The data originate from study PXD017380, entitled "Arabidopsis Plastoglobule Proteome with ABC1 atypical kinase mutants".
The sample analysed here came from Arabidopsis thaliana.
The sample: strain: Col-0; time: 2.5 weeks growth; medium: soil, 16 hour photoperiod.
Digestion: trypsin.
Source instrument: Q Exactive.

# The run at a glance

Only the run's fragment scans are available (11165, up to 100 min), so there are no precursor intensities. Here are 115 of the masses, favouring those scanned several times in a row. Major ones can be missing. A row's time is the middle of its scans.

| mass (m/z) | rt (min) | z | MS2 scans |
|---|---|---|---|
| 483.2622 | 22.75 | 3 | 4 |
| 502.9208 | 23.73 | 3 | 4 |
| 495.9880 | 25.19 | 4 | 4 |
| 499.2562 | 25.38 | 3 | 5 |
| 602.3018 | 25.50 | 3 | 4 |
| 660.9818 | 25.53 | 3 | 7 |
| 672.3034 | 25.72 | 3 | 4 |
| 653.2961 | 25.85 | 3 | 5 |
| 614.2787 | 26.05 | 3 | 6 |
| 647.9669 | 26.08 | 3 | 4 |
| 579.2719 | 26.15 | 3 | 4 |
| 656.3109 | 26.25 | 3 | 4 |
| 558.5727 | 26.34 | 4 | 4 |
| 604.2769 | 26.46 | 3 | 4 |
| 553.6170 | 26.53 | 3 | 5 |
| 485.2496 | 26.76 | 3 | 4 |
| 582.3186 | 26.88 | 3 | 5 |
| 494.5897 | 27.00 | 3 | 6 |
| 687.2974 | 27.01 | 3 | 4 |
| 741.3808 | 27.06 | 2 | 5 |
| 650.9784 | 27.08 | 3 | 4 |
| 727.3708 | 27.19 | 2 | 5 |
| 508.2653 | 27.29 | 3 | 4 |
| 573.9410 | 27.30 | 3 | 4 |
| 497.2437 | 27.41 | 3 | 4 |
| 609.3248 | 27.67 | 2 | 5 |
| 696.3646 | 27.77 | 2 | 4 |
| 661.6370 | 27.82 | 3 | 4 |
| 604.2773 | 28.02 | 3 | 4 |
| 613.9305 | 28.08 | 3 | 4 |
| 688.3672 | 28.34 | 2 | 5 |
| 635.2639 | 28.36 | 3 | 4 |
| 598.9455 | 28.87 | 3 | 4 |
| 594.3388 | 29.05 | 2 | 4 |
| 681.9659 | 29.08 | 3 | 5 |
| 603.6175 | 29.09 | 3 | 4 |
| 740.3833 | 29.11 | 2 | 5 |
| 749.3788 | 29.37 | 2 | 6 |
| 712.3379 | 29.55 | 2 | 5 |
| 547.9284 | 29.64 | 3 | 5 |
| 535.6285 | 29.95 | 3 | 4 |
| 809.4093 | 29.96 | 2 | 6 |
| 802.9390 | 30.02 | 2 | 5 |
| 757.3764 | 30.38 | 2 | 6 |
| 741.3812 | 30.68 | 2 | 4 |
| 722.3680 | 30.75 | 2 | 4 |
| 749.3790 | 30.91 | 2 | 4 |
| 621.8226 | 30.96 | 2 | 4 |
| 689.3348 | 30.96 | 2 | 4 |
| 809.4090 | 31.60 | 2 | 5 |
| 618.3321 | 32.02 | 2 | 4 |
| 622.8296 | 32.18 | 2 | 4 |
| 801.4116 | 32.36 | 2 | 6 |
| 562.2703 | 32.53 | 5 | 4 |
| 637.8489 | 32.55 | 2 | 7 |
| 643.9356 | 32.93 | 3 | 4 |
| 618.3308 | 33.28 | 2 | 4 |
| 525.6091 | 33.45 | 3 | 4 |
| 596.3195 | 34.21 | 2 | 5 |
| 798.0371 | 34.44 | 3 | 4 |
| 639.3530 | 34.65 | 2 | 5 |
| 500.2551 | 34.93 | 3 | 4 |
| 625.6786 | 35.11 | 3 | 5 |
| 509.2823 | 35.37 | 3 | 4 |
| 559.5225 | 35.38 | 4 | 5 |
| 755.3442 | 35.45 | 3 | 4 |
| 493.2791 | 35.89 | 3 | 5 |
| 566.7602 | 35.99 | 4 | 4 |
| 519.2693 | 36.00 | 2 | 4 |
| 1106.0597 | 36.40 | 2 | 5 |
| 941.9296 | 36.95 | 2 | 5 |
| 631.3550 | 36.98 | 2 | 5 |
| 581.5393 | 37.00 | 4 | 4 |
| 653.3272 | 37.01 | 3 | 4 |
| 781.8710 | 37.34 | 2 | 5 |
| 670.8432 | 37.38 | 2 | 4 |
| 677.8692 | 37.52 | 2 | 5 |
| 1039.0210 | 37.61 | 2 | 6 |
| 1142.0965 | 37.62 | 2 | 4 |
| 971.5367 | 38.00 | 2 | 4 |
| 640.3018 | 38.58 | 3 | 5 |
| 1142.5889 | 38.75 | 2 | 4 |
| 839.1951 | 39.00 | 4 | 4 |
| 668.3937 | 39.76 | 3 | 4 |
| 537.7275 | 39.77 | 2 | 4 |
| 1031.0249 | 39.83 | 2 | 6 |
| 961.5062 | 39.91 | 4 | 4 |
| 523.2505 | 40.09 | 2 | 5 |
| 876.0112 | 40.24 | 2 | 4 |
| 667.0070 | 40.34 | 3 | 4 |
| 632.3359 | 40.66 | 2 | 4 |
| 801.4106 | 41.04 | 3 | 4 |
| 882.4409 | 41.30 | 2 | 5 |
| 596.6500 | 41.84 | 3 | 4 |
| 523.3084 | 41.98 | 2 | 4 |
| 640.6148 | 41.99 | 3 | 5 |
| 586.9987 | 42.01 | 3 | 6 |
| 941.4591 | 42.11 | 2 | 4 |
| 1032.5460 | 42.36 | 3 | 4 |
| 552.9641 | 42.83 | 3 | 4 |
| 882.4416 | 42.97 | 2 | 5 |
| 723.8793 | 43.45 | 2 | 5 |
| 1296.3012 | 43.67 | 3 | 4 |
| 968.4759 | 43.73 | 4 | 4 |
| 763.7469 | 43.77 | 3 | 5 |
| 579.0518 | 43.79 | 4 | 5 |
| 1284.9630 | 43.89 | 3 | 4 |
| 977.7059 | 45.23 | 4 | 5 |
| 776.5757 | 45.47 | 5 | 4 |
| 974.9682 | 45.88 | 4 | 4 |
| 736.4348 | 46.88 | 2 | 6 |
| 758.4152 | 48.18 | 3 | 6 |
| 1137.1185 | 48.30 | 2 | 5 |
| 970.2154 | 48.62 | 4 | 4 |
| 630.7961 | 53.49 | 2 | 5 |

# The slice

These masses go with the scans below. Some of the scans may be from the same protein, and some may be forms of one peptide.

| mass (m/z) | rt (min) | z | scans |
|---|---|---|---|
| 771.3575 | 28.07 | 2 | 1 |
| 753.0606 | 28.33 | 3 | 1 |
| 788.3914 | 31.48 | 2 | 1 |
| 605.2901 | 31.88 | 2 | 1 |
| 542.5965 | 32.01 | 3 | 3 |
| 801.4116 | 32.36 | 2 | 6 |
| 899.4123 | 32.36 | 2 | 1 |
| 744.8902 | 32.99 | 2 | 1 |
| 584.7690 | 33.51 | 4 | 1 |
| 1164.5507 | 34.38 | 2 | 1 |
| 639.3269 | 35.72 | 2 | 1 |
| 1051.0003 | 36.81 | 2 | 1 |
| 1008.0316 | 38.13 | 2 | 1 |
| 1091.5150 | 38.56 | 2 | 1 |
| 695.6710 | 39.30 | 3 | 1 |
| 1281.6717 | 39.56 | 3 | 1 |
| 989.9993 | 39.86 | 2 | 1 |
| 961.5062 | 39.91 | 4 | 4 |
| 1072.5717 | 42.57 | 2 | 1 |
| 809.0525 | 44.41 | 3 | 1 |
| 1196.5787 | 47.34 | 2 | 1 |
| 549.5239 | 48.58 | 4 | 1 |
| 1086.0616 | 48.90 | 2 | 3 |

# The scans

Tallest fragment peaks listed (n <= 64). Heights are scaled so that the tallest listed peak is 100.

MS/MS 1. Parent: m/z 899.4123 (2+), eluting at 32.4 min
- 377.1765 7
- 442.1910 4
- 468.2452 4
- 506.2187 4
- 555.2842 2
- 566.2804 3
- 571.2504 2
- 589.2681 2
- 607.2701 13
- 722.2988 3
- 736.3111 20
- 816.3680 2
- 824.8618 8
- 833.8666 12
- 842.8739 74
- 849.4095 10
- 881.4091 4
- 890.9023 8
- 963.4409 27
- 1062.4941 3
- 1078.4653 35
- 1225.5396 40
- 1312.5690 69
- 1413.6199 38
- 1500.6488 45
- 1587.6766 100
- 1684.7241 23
Proposed peptide: IPSSTSFDNLETESDR (near certain, 99%)
Annotation: y(14) at 1587.68, y(15)^2+ at 842.87, y(11) at 1312.57, y(13) at 1500.65, y(10) at 1225.54, y(12) at 1413.62, y(9) at 1078.47, y(8) at 963.44, y(15) at 1684.72, y(6) at 736.31, y(5) at 607.27, y(15)-H2O^2+ at 833.87, y(7) at 849.41, parent-NH3^2+ at 890.90, y(3) at 377.18, y(4) at 506.22, b(5)-H2O at 468.25, b(6)-H2O at 555.28, y(5)-H2O at 589.27

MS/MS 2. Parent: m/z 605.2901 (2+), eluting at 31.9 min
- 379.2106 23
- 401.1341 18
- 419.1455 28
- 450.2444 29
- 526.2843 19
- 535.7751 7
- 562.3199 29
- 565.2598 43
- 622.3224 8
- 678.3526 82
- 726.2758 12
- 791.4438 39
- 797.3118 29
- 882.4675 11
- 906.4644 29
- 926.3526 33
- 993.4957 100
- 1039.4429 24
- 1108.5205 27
Proposed peptide: TDSDIIDATMK (near certain, 99%)
Annotation: y(9) at 993.50, y(6) at 678.35, y(5) at 565.26, y(7) at 791.44, y(4) at 450.24, y(8) at 906.46, b(4) at 419.15, y(10) at 1108.52, b(4)-H2O at 401.13

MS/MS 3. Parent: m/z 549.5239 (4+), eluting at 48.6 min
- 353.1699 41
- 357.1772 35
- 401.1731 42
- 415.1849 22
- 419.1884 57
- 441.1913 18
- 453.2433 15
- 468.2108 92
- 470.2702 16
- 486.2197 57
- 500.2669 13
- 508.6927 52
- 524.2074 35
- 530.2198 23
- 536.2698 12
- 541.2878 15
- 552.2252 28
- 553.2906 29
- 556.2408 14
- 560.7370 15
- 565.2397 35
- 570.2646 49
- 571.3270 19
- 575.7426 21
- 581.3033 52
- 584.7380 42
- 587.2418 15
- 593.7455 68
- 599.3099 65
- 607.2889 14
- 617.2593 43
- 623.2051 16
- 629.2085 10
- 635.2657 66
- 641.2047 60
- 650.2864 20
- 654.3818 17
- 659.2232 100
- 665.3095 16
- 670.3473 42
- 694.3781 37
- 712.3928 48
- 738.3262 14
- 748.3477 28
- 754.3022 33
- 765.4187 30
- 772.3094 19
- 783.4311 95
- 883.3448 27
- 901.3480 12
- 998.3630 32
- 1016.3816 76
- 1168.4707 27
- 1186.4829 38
Proposed peptide: ELQDIIAILGLDELSEEDR plus an aluminium ion in place of three protons (+23.958 Da), site not determined (very likely, 90%)
Annotation: y(5) at 659.22, b(7) at 783.43, b(4)-H2O at 468.21, y(8) at 1016.38, y(10)^2+ at 593.75, b(5) at 599.31, y(5)-H2O at 641.20, b(4) at 486.22, y(3) at 419.19, y(8)^2+ at 508.69, b(5)-H2O at 581.30, b(6) at 712.39, y(10)-H2O^2+ at 584.74, y(3)-H2O at 401.17, y(10) at 1186.48, b(6)-H2O at 694.38, internal LQD at 357.18, y(9)^2+ at 565.24, y(6)-H2O at 754.30, y(8)-H2O at 998.36, b(7)-H2O at 765.42, y(10)-H2O at 1168.47, y(7)-H2O at 883.34, internal GLDE at 415.18, y(11)^2+ at 650.29, y(6) at 772.31, y(7) at 901.35

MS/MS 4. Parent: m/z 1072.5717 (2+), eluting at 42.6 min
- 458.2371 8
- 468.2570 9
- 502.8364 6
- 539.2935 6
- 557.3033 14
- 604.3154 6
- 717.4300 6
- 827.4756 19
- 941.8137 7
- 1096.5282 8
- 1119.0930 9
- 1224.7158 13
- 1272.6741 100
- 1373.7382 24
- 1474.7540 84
Proposed peptide: GIVTDAITTPVVNTSAYFFK (toss-up, 60%); else something else (toss-up, 40%)
Annotation: y(11) at 1272.67, y(13) at 1474.75, b(6) at 557.30, y(4) at 604.32

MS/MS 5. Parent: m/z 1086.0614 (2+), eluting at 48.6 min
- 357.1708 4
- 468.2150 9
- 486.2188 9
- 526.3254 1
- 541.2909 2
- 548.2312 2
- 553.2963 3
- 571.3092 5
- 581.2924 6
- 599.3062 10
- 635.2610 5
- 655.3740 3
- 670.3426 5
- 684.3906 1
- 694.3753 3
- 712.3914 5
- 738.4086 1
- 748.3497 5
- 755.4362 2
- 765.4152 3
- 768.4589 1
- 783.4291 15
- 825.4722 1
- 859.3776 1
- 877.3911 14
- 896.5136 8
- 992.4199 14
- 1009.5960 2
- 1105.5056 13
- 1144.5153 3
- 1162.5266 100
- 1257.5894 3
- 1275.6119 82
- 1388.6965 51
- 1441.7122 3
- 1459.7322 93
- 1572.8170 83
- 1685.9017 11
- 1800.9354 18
Against scan 3, the neutral mass is about 23.96 Da lighter. Recurring here: scan 3's b(4), b(5), b(6) and b(7). Shifted by that mass: scan 3's y(5) to 635.26, y(6) to 748.35, y(7) to 877.39, y(8) to 992.42, y(10) to 1162.53.
Proposed peptide: ELQDIIAILGLDELSEEDR (near certain, 99%)
Annotation: y(10) at 1162.53, y(13) at 1459.73, y(14) at 1572.82, y(11) at 1275.61, y(12) at 1388.70, y(16) at 1800.94, b(7) at 783.43, y(7) at 877.39, y(8) at 992.42, y(9) at 1105.51, y(15) at 1685.90, b(5) at 599.31, b(4)-H2O at 468.22, b(4) at 486.22, b(8) at 896.51, b(5)-H2O at 581.29, y(5) at 635.26, b(6) at 712.39, a(5) at 571.31, y(6) at 748.35, b(7)-H2O at 765.42, y(13)-H2O at 1441.71, y(11)-H2O at 1257.59, y(10)-H2O at 1144.52, b(6)-H2O at 694.38, y(4) at 548.23, b(9) at 1009.60, a(7) at 755.44, y(7)-H2O at 859.38, a(6) at 684.39

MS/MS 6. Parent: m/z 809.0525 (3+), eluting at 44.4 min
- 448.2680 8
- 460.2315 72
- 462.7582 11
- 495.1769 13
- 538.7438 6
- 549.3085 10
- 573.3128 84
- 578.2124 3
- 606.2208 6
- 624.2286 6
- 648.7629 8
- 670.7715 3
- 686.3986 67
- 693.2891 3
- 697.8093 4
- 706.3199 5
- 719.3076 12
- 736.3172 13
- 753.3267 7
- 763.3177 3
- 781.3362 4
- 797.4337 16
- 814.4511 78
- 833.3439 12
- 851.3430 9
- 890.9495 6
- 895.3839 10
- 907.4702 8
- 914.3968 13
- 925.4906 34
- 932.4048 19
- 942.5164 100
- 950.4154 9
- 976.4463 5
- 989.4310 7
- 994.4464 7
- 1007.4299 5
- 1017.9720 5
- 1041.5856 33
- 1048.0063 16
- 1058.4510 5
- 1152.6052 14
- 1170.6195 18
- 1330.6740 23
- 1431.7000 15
Proposed peptide: DTLGQEINVTC[Carbamidomethyl]EVQQLLGNNR with an aluminium ion in place of three protons (+23.958 Da); the site is not settled (very likely, 90%)
Annotation: y(8) at 942.52, y(5) at 573.31, y(7) at 814.45, y(4) at 460.23, y(6) at 686.40, y(8)-NH3 at 925.49, y(9) at 1041.59, y(11) at 1330.67, y(10) at 1170.62, y(7)-NH3 at 797.43, y(12) at 1431.70, y(10)-H2O at 1152.61, b(8) at 895.38, b(9) at 994.45, b(9)-H2O at 976.45, b(7) at 781.34, b(7)-H2O at 763.32

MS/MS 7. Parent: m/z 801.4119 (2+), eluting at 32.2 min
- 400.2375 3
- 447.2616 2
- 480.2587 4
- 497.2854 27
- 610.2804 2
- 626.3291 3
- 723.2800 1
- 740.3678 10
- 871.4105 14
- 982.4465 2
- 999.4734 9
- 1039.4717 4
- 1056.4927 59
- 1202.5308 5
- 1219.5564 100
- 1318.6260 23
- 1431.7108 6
Proposed peptide: VALVYGQMNEPPGAR (near certain, 99%)
Annotation: y(11) at 1219.56, y(10) at 1056.49, y(5) at 497.29, y(12) at 1318.63, y(8) at 871.41, y(7) at 740.37, y(9) at 999.47, y(13) at 1431.71, y(11)-NH3 at 1202.53, y(10)-NH3 at 1039.47, y(5)-NH3 at 480.26, y(6) at 626.33, y(9)-NH3 at 982.45, internal ALVY at 447.26, y(11)^2+ at 610.28

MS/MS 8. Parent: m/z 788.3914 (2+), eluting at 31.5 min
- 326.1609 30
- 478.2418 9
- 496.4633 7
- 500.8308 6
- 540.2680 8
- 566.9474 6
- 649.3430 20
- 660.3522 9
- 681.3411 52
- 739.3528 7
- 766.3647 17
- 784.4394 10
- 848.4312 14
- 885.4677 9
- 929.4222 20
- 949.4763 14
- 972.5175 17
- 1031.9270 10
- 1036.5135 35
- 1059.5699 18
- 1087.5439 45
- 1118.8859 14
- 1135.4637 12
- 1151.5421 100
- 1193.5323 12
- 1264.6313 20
Proposed peptide: VDPLDSTSTM[Oxidation]LQPR (very likely, 90%); else VDPLDSTSTMLQP[Oxidation]R (long shot, 5%)
Annotation for the first candidate: y(10) at 1151.54, y(12)^2+ at 681.34, y(10)-CH4SO at 1087.54, y(9) at 1036.51, y(12)-CH4SO^2+ at 649.34, y(11) at 1264.63, y(9)-CH4SO at 972.52, y(8) at 949.48, y(7) at 848.43, y(7)-CH4SO at 784.44, y(5) at 660.35, b(5) at 540.27

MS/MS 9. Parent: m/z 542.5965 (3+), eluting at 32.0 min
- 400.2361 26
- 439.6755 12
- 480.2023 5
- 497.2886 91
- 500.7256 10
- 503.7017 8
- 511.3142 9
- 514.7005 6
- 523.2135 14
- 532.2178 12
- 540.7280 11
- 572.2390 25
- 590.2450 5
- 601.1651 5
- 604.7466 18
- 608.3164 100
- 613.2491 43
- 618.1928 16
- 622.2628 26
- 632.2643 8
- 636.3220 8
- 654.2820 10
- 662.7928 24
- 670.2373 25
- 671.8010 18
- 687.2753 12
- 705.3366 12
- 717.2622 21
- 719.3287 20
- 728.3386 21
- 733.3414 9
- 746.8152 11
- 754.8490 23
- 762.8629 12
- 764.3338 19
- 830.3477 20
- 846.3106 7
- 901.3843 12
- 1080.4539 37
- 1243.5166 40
Against scan 7, the neutral mass is about 23.96 Da heavier. Shared peaks include scan 7's y(5). Shifted by that mass, divided by the ion's charge: that scan's y(7) to 764.33, y(10) to 1080.45, y(11) to 1243.52, y(11)^2+ to 622.26.
Proposed peptide: VALVYGQMNEPPGAR with an aluminium ion in place of three protons (+23.958 Da); the site is not settled (very likely, 90%)
Annotation: y(5) at 497.29, y(11)-H2O^2+ at 613.25, y(11) at 1243.52, y(10) at 1080.45, y(11)^2+ at 622.26, y(4) at 400.24, y(12)-H2O^2+ at 662.79, y(14)-H2O^2+ at 754.85, y(13)^2+ at 728.34, y(13)-H2O^2+ at 719.33, y(7) at 764.33, y(12)^2+ at 671.80, y(10)-NH3^2+ at 532.22, y(8)-NH3^2+ at 439.68, y(10)^2+ at 540.73, y(9)-NH3^2+ at 503.70, y(6)-H2O at 632.26

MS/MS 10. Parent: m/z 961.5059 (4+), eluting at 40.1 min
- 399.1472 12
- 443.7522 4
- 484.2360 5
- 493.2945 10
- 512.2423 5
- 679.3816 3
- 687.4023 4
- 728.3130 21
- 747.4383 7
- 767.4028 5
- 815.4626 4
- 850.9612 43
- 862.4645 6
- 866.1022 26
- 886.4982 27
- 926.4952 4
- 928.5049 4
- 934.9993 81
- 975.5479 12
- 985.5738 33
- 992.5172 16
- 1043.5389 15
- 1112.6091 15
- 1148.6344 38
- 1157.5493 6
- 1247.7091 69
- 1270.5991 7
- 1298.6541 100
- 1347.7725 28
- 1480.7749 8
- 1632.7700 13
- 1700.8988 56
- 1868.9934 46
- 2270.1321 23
Proposed peptide: KGSITSIQAVYVPADDLTDPAPATTFAHLDATTVLSR (very likely, 90%)
Annotation: y(25)^2+ at 1298.65, y(18)^2+ at 935.00, b(12) at 1247.71, y(16) at 1700.90, y(18) at 1868.99, y(16)^2+ at 850.96, b(11) at 1148.63, b(10) at 985.57, b(9) at 886.50, y(25)^3+ at 866.10, y(19)^2+ at 992.52, y(10) at 1112.61, y(9) at 975.55, b(10)^2+ at 493.29, y(7) at 747.44, y(8) at 862.46, y(18)-NH3^2+ at 926.50, b(7) at 687.40, b(9)^2+ at 443.75, b(8) at 815.46

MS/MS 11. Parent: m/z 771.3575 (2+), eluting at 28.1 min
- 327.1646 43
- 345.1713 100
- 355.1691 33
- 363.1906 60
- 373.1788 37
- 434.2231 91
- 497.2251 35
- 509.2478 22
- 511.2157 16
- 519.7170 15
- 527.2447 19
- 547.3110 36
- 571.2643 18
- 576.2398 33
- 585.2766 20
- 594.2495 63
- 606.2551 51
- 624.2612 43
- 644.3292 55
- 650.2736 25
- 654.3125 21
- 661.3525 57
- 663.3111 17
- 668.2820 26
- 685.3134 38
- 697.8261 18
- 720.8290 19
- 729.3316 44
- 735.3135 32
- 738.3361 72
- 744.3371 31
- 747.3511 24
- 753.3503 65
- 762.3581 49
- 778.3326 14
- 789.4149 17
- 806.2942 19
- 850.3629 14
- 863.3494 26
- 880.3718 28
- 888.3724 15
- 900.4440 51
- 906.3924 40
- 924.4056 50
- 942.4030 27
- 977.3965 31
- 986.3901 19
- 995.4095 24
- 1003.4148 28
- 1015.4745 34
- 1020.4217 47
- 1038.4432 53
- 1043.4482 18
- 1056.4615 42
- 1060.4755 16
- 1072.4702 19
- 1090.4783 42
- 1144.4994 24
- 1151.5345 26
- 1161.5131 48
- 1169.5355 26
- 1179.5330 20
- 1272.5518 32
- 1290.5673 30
Proposed peptide: ESGVINEQNLAESK + an aluminium ion in place of three protons (+23.958 Da) (site open) (toss-up, 45%); else ESGVINEQNIAESK and an aluminium ion in place of three protons (+23.958 Da), position not fixed by the fragments (toss-up, 45%)
Annotation for the first candidate: y(3)-H2O at 345.17, y(4) at 434.22, y(3) at 363.19, y(6) at 661.35, y(6)-NH3 at 644.33, y(9)-H2O at 1038.44, y(8)-H2O at 924.41, parent-H2O^2+ at 762.36, b(11)-H2O at 1161.51, b(10)-H2O at 1090.48, y(9) at 1056.46, b(4) at 373.18, y(5) at 547.31, b(4)-H2O at 355.17, b(9)-H2O at 977.40, b(12)-H2O at 1290.57, y(8) at 942.40, y(10) at 1169.54, b(8)-H2O at 863.35, y(10)-H2O at 1151.53, b(9) at 995.41, y(12)-H2O^2+ at 654.31, y(10)^2+ at 585.28, b(11) at 1179.53, y(13)-H2O^2+ at 697.83, y(12)^2+ at 663.31, y(7) at 789.41, y(9)-H2O^2+ at 519.72

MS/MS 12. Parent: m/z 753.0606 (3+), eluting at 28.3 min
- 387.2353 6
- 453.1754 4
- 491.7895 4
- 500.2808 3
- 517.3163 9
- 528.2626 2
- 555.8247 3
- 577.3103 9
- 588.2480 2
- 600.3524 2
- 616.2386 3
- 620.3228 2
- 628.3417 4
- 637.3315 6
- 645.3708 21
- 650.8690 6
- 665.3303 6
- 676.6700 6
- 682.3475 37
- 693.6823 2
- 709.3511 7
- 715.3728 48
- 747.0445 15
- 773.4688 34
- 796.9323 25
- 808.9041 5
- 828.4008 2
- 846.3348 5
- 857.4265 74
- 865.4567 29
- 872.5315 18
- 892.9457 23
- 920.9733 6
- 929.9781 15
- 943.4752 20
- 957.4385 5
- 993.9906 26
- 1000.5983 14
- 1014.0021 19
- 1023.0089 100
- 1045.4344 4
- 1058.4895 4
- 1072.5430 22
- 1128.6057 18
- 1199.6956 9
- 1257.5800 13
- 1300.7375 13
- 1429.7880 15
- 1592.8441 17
Proposed peptide: IVGEEHYETAQQVKQTLQR (near certain, 99%)
Annotation: y(17)^2+ at 1023.01, y(17)^3+ at 682.35, y(6) at 773.47, y(14)^2+ at 865.46, y(13)^2+ at 796.93, y(18)^2+ at 1072.54, y(5) at 645.37, y(17)-H2O^2+ at 1014.00, y(7) at 872.53, y(13) at 1592.84, y(12) at 1429.79, y(15)^2+ at 929.98, parent-H2O^3+ at 747.04, y(8) at 1000.60, y(11) at 1300.74, b(11) at 1257.58, y(10) at 1199.70, y(4) at 517.32, y(11)^2+ at 650.87, y(6)^2+ at 387.24, y(15)-H2O^2+ at 920.97, b(6) at 665.33, a(6) at 637.33, b(8) at 957.44, b(9) at 1058.49, y(8)-H2O^2+ at 491.79, y(5)-NH3 at 628.34, internal GEEH at 453.18, y(9)-H2O^2+ at 555.82, y(4)-NH3 at 500.28, b(7) at 828.40, b(5) at 528.26, y(10)^2+ at 600.35

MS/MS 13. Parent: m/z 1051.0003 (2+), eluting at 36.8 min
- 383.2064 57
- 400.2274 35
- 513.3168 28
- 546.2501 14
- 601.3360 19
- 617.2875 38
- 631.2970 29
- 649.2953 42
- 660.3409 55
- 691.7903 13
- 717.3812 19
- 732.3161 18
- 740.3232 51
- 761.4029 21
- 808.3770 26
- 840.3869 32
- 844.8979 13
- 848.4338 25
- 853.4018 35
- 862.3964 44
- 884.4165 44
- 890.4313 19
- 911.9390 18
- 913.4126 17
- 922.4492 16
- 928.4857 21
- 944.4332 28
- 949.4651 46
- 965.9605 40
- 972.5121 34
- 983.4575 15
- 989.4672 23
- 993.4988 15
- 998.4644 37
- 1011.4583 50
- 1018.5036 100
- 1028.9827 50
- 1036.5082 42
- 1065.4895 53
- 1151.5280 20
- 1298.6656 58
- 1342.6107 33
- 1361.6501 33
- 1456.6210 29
Against scan 8, the neutral mass is about 525.22 Da heavier. The peaks in common include scan 8's y(5), y(7), y(8), y(9) and y(10). Moved by the same mass: that scan's b(5) to 1065.49 (b(10) here).
Proposed peptide: GIYPAVDPLDSTSTM[Oxidation]LQPR and an aluminium ion in place of three protons (+23.958 Da), position not fixed by the fragments (very likely, 90%)
Annotation: y(9)-H2O at 1018.50, y(3)-NH3 at 383.21, y(5) at 660.34, b(10) at 1065.49, b(7) at 740.32, y(8) at 949.47, y(16)^2+ at 884.42, y(9) at 1036.51, y(17)^2+ at 965.96, internal PAVD[Cation:Al]PL at 617.29, y(3) at 400.23, y(9)-CH4SO at 972.51, y(12) at 1361.65, y(4) at 513.32, y(7) at 848.43, y(6) at 761.40, y(10) at 1151.53, b(6) at 601.34

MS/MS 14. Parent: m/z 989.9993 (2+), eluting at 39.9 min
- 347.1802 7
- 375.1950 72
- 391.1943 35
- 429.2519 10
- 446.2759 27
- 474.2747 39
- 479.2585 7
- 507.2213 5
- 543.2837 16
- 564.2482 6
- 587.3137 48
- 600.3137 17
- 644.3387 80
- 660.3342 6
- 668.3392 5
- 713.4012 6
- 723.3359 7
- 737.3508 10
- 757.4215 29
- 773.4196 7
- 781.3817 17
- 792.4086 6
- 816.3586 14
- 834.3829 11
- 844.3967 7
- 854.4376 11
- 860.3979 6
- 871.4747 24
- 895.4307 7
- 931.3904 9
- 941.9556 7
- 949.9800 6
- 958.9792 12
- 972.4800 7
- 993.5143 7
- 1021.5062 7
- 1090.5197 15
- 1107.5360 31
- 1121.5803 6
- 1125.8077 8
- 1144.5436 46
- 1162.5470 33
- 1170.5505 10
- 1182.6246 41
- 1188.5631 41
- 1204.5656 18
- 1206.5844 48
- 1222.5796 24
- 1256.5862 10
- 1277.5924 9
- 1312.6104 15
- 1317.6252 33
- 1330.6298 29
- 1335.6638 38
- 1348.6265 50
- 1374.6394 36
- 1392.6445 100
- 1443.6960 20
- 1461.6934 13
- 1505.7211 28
Proposed peptide: no confident match

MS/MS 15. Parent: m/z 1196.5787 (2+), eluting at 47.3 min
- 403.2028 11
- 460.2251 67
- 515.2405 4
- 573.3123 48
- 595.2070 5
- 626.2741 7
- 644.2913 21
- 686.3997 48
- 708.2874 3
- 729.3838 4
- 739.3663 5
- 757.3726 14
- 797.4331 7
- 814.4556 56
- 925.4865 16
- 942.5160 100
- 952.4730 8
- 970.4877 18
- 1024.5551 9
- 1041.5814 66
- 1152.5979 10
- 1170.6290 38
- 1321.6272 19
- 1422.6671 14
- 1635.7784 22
Compared with scan 6, this peptide measures about 32.99 Da lighter. Recurring here: scan 6's y(4), y(5), y(6), y(7), y(8), y(9) and y(10).
Proposed peptide: DTLGQEINVTC[Trioxidation]EVQQLLGNNR (very likely, 90%)
Annotation: y(8) at 942.52, y(4) at 460.23, y(9) at 1041.58, y(7) at 814.46, y(6) at 686.40, y(5) at 573.31, y(10) at 1170.63, y(14) at 1635.78, b(6) at 644.29, y(11) at 1321.63, b(9) at 970.49, y(8)-NH3 at 925.49, b(7) at 757.37, y(12) at 1422.67, y(3) at 403.20, y(9)-NH3 at 1024.56, b(9)-H2O at 952.47, b(6)-H2O at 626.27, y(7)-NH3 at 797.43, b(7)-H2O at 739.37, b(5) at 515.24, a(7) at 729.38

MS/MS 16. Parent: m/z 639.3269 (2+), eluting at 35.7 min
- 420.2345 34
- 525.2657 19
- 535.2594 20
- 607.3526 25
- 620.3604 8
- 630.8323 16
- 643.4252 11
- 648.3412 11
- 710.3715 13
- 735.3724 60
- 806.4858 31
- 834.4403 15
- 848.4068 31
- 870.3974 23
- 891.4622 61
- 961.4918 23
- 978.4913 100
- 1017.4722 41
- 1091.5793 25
Proposed peptide: GELSGVSLDWSK (near certain, 99%)
Annotation: y(9) at 978.49, y(8) at 891.46, y(6) at 735.37, y(10) at 1091.58, y(4) at 535.26, b(6)-H2O at 525.27, y(7) at 834.44, y(5) at 648.34

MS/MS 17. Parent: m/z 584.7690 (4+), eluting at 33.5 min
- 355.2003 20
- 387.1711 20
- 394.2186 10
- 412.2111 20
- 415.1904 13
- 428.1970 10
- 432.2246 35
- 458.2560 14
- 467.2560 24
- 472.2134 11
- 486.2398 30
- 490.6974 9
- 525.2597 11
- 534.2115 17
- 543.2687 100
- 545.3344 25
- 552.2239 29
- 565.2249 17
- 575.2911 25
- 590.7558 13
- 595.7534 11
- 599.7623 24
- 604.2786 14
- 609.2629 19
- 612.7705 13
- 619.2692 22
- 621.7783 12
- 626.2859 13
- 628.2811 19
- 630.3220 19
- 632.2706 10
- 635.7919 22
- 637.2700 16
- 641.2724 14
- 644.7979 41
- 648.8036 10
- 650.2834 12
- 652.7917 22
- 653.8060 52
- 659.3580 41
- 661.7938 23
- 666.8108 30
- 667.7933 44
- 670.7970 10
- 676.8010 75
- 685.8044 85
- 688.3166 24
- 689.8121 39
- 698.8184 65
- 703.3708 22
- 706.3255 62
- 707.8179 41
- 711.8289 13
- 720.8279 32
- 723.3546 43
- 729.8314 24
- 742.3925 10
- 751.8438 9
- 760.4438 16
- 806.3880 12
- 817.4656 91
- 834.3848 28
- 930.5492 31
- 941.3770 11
Proposed peptide: MPSAVGYQPTLSTEM[Oxidation]GTLQER + an aluminium ion in place of three protons (+23.958 Da) (site open) (toss-up, 40%); else something else (toss-up, 60%)
Annotation: b(7) at 706.33, y(3) at 432.22, b(5) at 486.24, b(8) at 834.38, b(7)-H2O at 688.32, y(6) at 703.37, y(11)^2+ at 652.79, b(4) at 387.17, internal PSAV at 355.20, y(3)-NH3 at 415.19, a(8) at 806.39, y(13)^2+ at 751.84

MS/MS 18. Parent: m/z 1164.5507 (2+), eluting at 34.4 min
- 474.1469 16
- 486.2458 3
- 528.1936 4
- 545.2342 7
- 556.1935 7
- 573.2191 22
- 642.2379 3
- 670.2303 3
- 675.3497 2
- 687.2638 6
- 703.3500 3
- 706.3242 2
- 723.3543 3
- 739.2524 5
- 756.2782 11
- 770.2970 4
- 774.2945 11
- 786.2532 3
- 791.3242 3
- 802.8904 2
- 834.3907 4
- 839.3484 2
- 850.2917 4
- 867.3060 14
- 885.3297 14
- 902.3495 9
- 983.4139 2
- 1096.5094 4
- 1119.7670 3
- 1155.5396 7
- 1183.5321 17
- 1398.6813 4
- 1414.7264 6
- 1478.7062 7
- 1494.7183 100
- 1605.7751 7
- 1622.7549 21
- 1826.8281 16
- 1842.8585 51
Proposed peptide: MPSAVGYQPTLSTEM[Dioxidation]GTLQER (long shot, 35%); else something else (likely, 65%)
Annotation: y(13) at 1494.72, y(16) at 1842.86, y(14) at 1622.75, y(10) at 1183.53, y(14)-NH3 at 1605.78, parent-H2O^2+ at 1155.54, b(8) at 834.39, y(9) at 1096.51, b(5) at 486.25, b(7) at 706.32, y(14)-H2O^2+ at 802.89

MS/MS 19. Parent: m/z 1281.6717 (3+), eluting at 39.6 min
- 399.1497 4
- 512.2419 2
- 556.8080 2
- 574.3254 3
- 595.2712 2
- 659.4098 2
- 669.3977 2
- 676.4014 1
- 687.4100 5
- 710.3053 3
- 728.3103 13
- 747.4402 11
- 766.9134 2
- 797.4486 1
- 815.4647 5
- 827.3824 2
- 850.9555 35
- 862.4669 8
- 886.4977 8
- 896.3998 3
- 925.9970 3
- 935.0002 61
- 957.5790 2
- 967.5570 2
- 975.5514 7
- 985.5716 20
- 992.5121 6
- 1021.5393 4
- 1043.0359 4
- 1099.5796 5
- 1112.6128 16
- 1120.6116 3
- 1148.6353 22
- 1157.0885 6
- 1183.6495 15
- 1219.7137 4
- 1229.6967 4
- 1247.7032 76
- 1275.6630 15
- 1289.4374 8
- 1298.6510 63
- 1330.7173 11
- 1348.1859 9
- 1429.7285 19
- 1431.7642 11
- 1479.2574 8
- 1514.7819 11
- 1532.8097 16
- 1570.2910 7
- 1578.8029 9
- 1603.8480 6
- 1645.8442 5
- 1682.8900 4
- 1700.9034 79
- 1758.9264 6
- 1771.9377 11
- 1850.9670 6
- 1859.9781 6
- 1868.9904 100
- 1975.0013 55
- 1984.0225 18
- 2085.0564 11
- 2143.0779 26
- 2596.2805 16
Same neutral mass as scan 10, at another charge. Recurring here: scan 10's y(9), y(10), y(16), y(16)^2+, y(18), y(18)^2+, y(19)^2+ and y(25)^2+.
Proposed peptide: KGSITSIQAVYVPADDLTDPAPATTFAHLDATTVLSR (near certain, 99%)
Annotation: y(18) at 1868.99, y(16) at 1700.90, b(12) at 1247.70, y(25)^2+ at 1298.65, y(18)^2+ at 935.00, b(19) at 1975.00, y(16)^2+ at 850.96, b(11) at 1148.64, b(10) at 985.57, y(27)^2+ at 1429.73, y(19) at 1984.02, y(25) at 2596.28, y(10) at 1112.61, y(14) at 1532.81, parent-H2O^3+ at 1275.66, y(11) at 1183.65, y(12) at 1330.72, y(13) at 1431.76, y(29)^2+ at 1514.78, y(7) at 747.44, y(20) at 2085.06, y(17) at 1771.94, y(30)^2+ at 1578.80, y(26)^2+ at 1348.19, y(8) at 862.47, y(28)^2+ at 1479.26, b(9) at 886.50, y(30)-NH3^2+ at 1570.29, y(9) at 975.55, y(15) at 1603.85, y(19)^2+ at 992.51, b(17) at 1758.93, b(18) at 1859.98, y(22)^2+ at 1157.09, y(18)-H2O at 1850.97, b(16) at 1645.84, b(8) at 815.46, y(21)^2+ at 1099.58, b(7) at 687.41, b(12)-H2O at 1229.70, y(20)^2+ at 1043.04, y(16)-H2O at 1682.89, internal PADD at 399.15, a(12) at 1219.71, y(18)-H2O^2+ at 926.00, b(6) at 574.33, y(10)^2+ at 556.81, b(10)-H2O at 967.56, b(7)-H2O at 669.40, a(7) at 659.41, a(10) at 957.58, y(14)^2+ at 766.91, y(6) at 676.40, b(8)-H2O at 797.45

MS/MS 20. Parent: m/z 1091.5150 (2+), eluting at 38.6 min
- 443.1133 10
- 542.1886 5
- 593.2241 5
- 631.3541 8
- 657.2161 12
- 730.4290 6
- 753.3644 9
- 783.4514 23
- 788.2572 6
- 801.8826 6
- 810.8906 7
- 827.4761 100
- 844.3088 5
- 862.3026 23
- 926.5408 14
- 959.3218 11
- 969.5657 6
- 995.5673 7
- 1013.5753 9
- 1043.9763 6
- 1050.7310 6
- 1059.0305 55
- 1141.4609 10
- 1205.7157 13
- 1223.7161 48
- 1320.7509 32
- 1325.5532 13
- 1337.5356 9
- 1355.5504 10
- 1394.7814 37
Proposed peptide: GM[Oxidation]DVVDMGNPLSVPVGGATLGR plus an aluminium ion in place of three protons (+23.958 Da), site not determined (toss-up, 40%); else something else (toss-up, 60%)
Annotation: y(9) at 827.48, y(13) at 1223.72, y(15) at 1394.78, y(10) at 926.54, y(13)-H2O at 1205.72, b(6) at 657.22, b(9) at 959.32, b(13) at 1355.55, y(11) at 1013.58, y(7) at 631.35, y(11)-H2O at 995.57, b(7) at 788.26, y(8) at 730.43, b(5) at 542.19

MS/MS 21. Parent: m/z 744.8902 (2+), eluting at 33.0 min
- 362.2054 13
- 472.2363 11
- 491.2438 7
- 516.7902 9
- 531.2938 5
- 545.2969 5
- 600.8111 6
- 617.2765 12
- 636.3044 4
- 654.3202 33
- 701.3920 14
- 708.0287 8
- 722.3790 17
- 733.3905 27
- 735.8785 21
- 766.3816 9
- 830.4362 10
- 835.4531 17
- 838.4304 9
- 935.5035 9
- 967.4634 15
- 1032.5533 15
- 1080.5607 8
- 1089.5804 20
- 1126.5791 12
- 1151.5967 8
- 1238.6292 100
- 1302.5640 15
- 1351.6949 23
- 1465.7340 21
Proposed peptide: HLSALEAIYESQK (near certain, 99%)
Annotation: y(11) at 1238.63, y(5) at 654.32, y(12) at 1351.69, parent-H2O^2+ at 735.88, b(7) at 722.38, b(8) at 835.45, y(8) at 967.46, y(3) at 362.21, y(7) at 838.43, y(10) at 1151.60, y(9) at 1080.56, y(4) at 491.24, y(5)-H2O at 636.30

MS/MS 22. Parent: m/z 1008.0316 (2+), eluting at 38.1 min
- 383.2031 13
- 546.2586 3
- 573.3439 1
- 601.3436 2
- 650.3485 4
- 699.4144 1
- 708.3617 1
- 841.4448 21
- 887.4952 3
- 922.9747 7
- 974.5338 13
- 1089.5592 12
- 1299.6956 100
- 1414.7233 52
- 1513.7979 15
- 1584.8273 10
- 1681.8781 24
Proposed peptide: no reliable match

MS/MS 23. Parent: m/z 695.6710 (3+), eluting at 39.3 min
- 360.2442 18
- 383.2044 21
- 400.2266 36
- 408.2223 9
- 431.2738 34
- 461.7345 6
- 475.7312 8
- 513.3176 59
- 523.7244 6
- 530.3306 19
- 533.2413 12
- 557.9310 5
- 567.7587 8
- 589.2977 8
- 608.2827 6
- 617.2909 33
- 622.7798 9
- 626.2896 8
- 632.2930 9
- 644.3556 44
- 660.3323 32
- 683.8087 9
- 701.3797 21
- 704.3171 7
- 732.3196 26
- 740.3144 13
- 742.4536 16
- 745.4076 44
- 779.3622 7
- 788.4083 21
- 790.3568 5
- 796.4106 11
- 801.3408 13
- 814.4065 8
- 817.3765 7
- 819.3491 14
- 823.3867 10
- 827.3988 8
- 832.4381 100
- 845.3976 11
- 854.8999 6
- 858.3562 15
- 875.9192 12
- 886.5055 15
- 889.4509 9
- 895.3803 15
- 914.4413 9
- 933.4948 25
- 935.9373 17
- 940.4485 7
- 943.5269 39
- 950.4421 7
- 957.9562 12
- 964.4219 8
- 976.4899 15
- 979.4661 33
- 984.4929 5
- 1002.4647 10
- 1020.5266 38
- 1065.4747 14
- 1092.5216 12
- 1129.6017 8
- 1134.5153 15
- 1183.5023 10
Relative to scan 13, the neutral mass is about 15.99 Da lighter. Recurring here: scan 13's b(7), b(10), y(3) and y(4). Moved by the same mass, divided by the ion's charge: that scan's y(5) to 644.36, y(6) to 745.41, y(7) to 832.44, y(9) to 1020.53, y(17)^2+ to 957.96.
Proposed peptide: GIYPAVDPLDSTSTMLQPR plus an aluminium ion in place of three protons (+23.958 Da), site not determined (very likely, 90%)
Annotation: y(7) at 832.44, y(4) at 513.32, y(6) at 745.41, y(5) at 644.36, y(9) at 1020.53, y(3) at 400.23, internal PAVD[Cation:Al]PL at 617.29, y(8) at 933.49, y(3)-NH3 at 383.20, b(11)-H2O at 1134.52, b(8)-H2O at 819.35, b(10) at 1065.47, b(7) at 740.31, y(17)^2+ at 957.96, b(9) at 950.44

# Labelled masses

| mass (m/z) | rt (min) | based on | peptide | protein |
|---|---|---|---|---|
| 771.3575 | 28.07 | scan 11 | ESGVINEQNLAESK plus an aluminium ion in place of three protons (+23.958 Da), site not determined (I or L uncertain) | atpB |
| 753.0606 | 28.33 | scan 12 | IVGEEHYETAQQVKQTLQR | atpB |
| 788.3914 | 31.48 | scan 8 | VDPLDSTSTM[Oxidation]LQPR (site uncertain) | atpB |
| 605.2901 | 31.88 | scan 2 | TDSDIIDATMK | PDS |
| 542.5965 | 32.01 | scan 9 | VALVYGQMNEPPGAR and an aluminium ion in place of three protons (+23.958 Da), position not fixed by the fragments | atpB |
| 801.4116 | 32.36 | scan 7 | VALVYGQMNEPPGAR | atpB |
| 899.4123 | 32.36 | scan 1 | IPSSTSFDNLETESDR | DPE1 |
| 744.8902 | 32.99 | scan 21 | HLSALEAIYESQK | DPE1 |
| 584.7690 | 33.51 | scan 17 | MPSAVGYQPTLSTEM[Oxidation]GTLQER plus an aluminium ion in place of three protons (+23.958 Da), site not determined (only a guess) | atpB, if the peptide is right |
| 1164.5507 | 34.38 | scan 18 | MPSAVGYQPTLSTEM[Dioxidation]GTLQER (only a guess) | atpB, if the peptide is right |
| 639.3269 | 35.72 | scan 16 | GELSGVSLDWSK | PUR2 |
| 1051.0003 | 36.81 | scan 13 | GIYPAVDPLDSTSTM[Oxidation]LQPR + an aluminium ion in place of three protons (+23.958 Da) (site open) | atpB |
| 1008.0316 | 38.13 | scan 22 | unknown | - |
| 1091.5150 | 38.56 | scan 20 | GM[Oxidation]DVVDMGNPLSVPVGGATLGR plus an aluminium ion in place of three protons (+23.958 Da), site not determined (only a guess) | atpB, if the peptide is right |
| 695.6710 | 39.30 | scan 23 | GIYPAVDPLDSTSTMLQPR with an aluminium ion in place of three protons (+23.958 Da) (unlocalised) | atpB |
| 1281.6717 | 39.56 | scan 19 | KGSITSIQAVYVPADDLTDPAPATTFAHLDATTVLSR | atpB |
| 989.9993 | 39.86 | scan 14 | unknown | - |
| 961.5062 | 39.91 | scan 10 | KGSITSIQAVYVPADDLTDPAPATTFAHLDATTVLSR | atpB |
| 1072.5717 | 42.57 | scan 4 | GIVTDAITTPVVNTSAYFFK (uncertain) | CGS1, if the peptide is right |
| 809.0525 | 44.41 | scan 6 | DTLGQEINVTC[Carbamidomethyl]EVQQLLGNNR with an aluminium ion in place of three protons (+23.958 Da) (unlocalised) | atpB |
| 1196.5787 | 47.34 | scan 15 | DTLGQEINVTC[Trioxidation]EVQQLLGNNR | atpB |
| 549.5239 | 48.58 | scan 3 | ELQDIIAILGLDELSEEDR + an aluminium ion in place of three protons (+23.958 Da) (site open) | atpB |
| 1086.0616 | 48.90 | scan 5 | ELQDIIAILGLDELSEEDR | atpB |

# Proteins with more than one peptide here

- Scans 1 and 21: 2 peptides of 4-alpha-glucanotransferase DPE1, chloroplastic/amyloplastic (DPE1, Q9LV91). These scans cover residues 247-259 and 550-565 of its 576 residues.
- Scans 3, 5, 6, 7, 8, 9, 10, 11, 12, 13, 15, 19 and 23: 8 peptides of ATP synthase subunit beta, chloroplastic (atpB, P19366). These scans cover residues 53-73, 218-246, 318-354, 360-397 and 400-418 of its 498 residues. Scans 17, 18 and 20 may belong here too.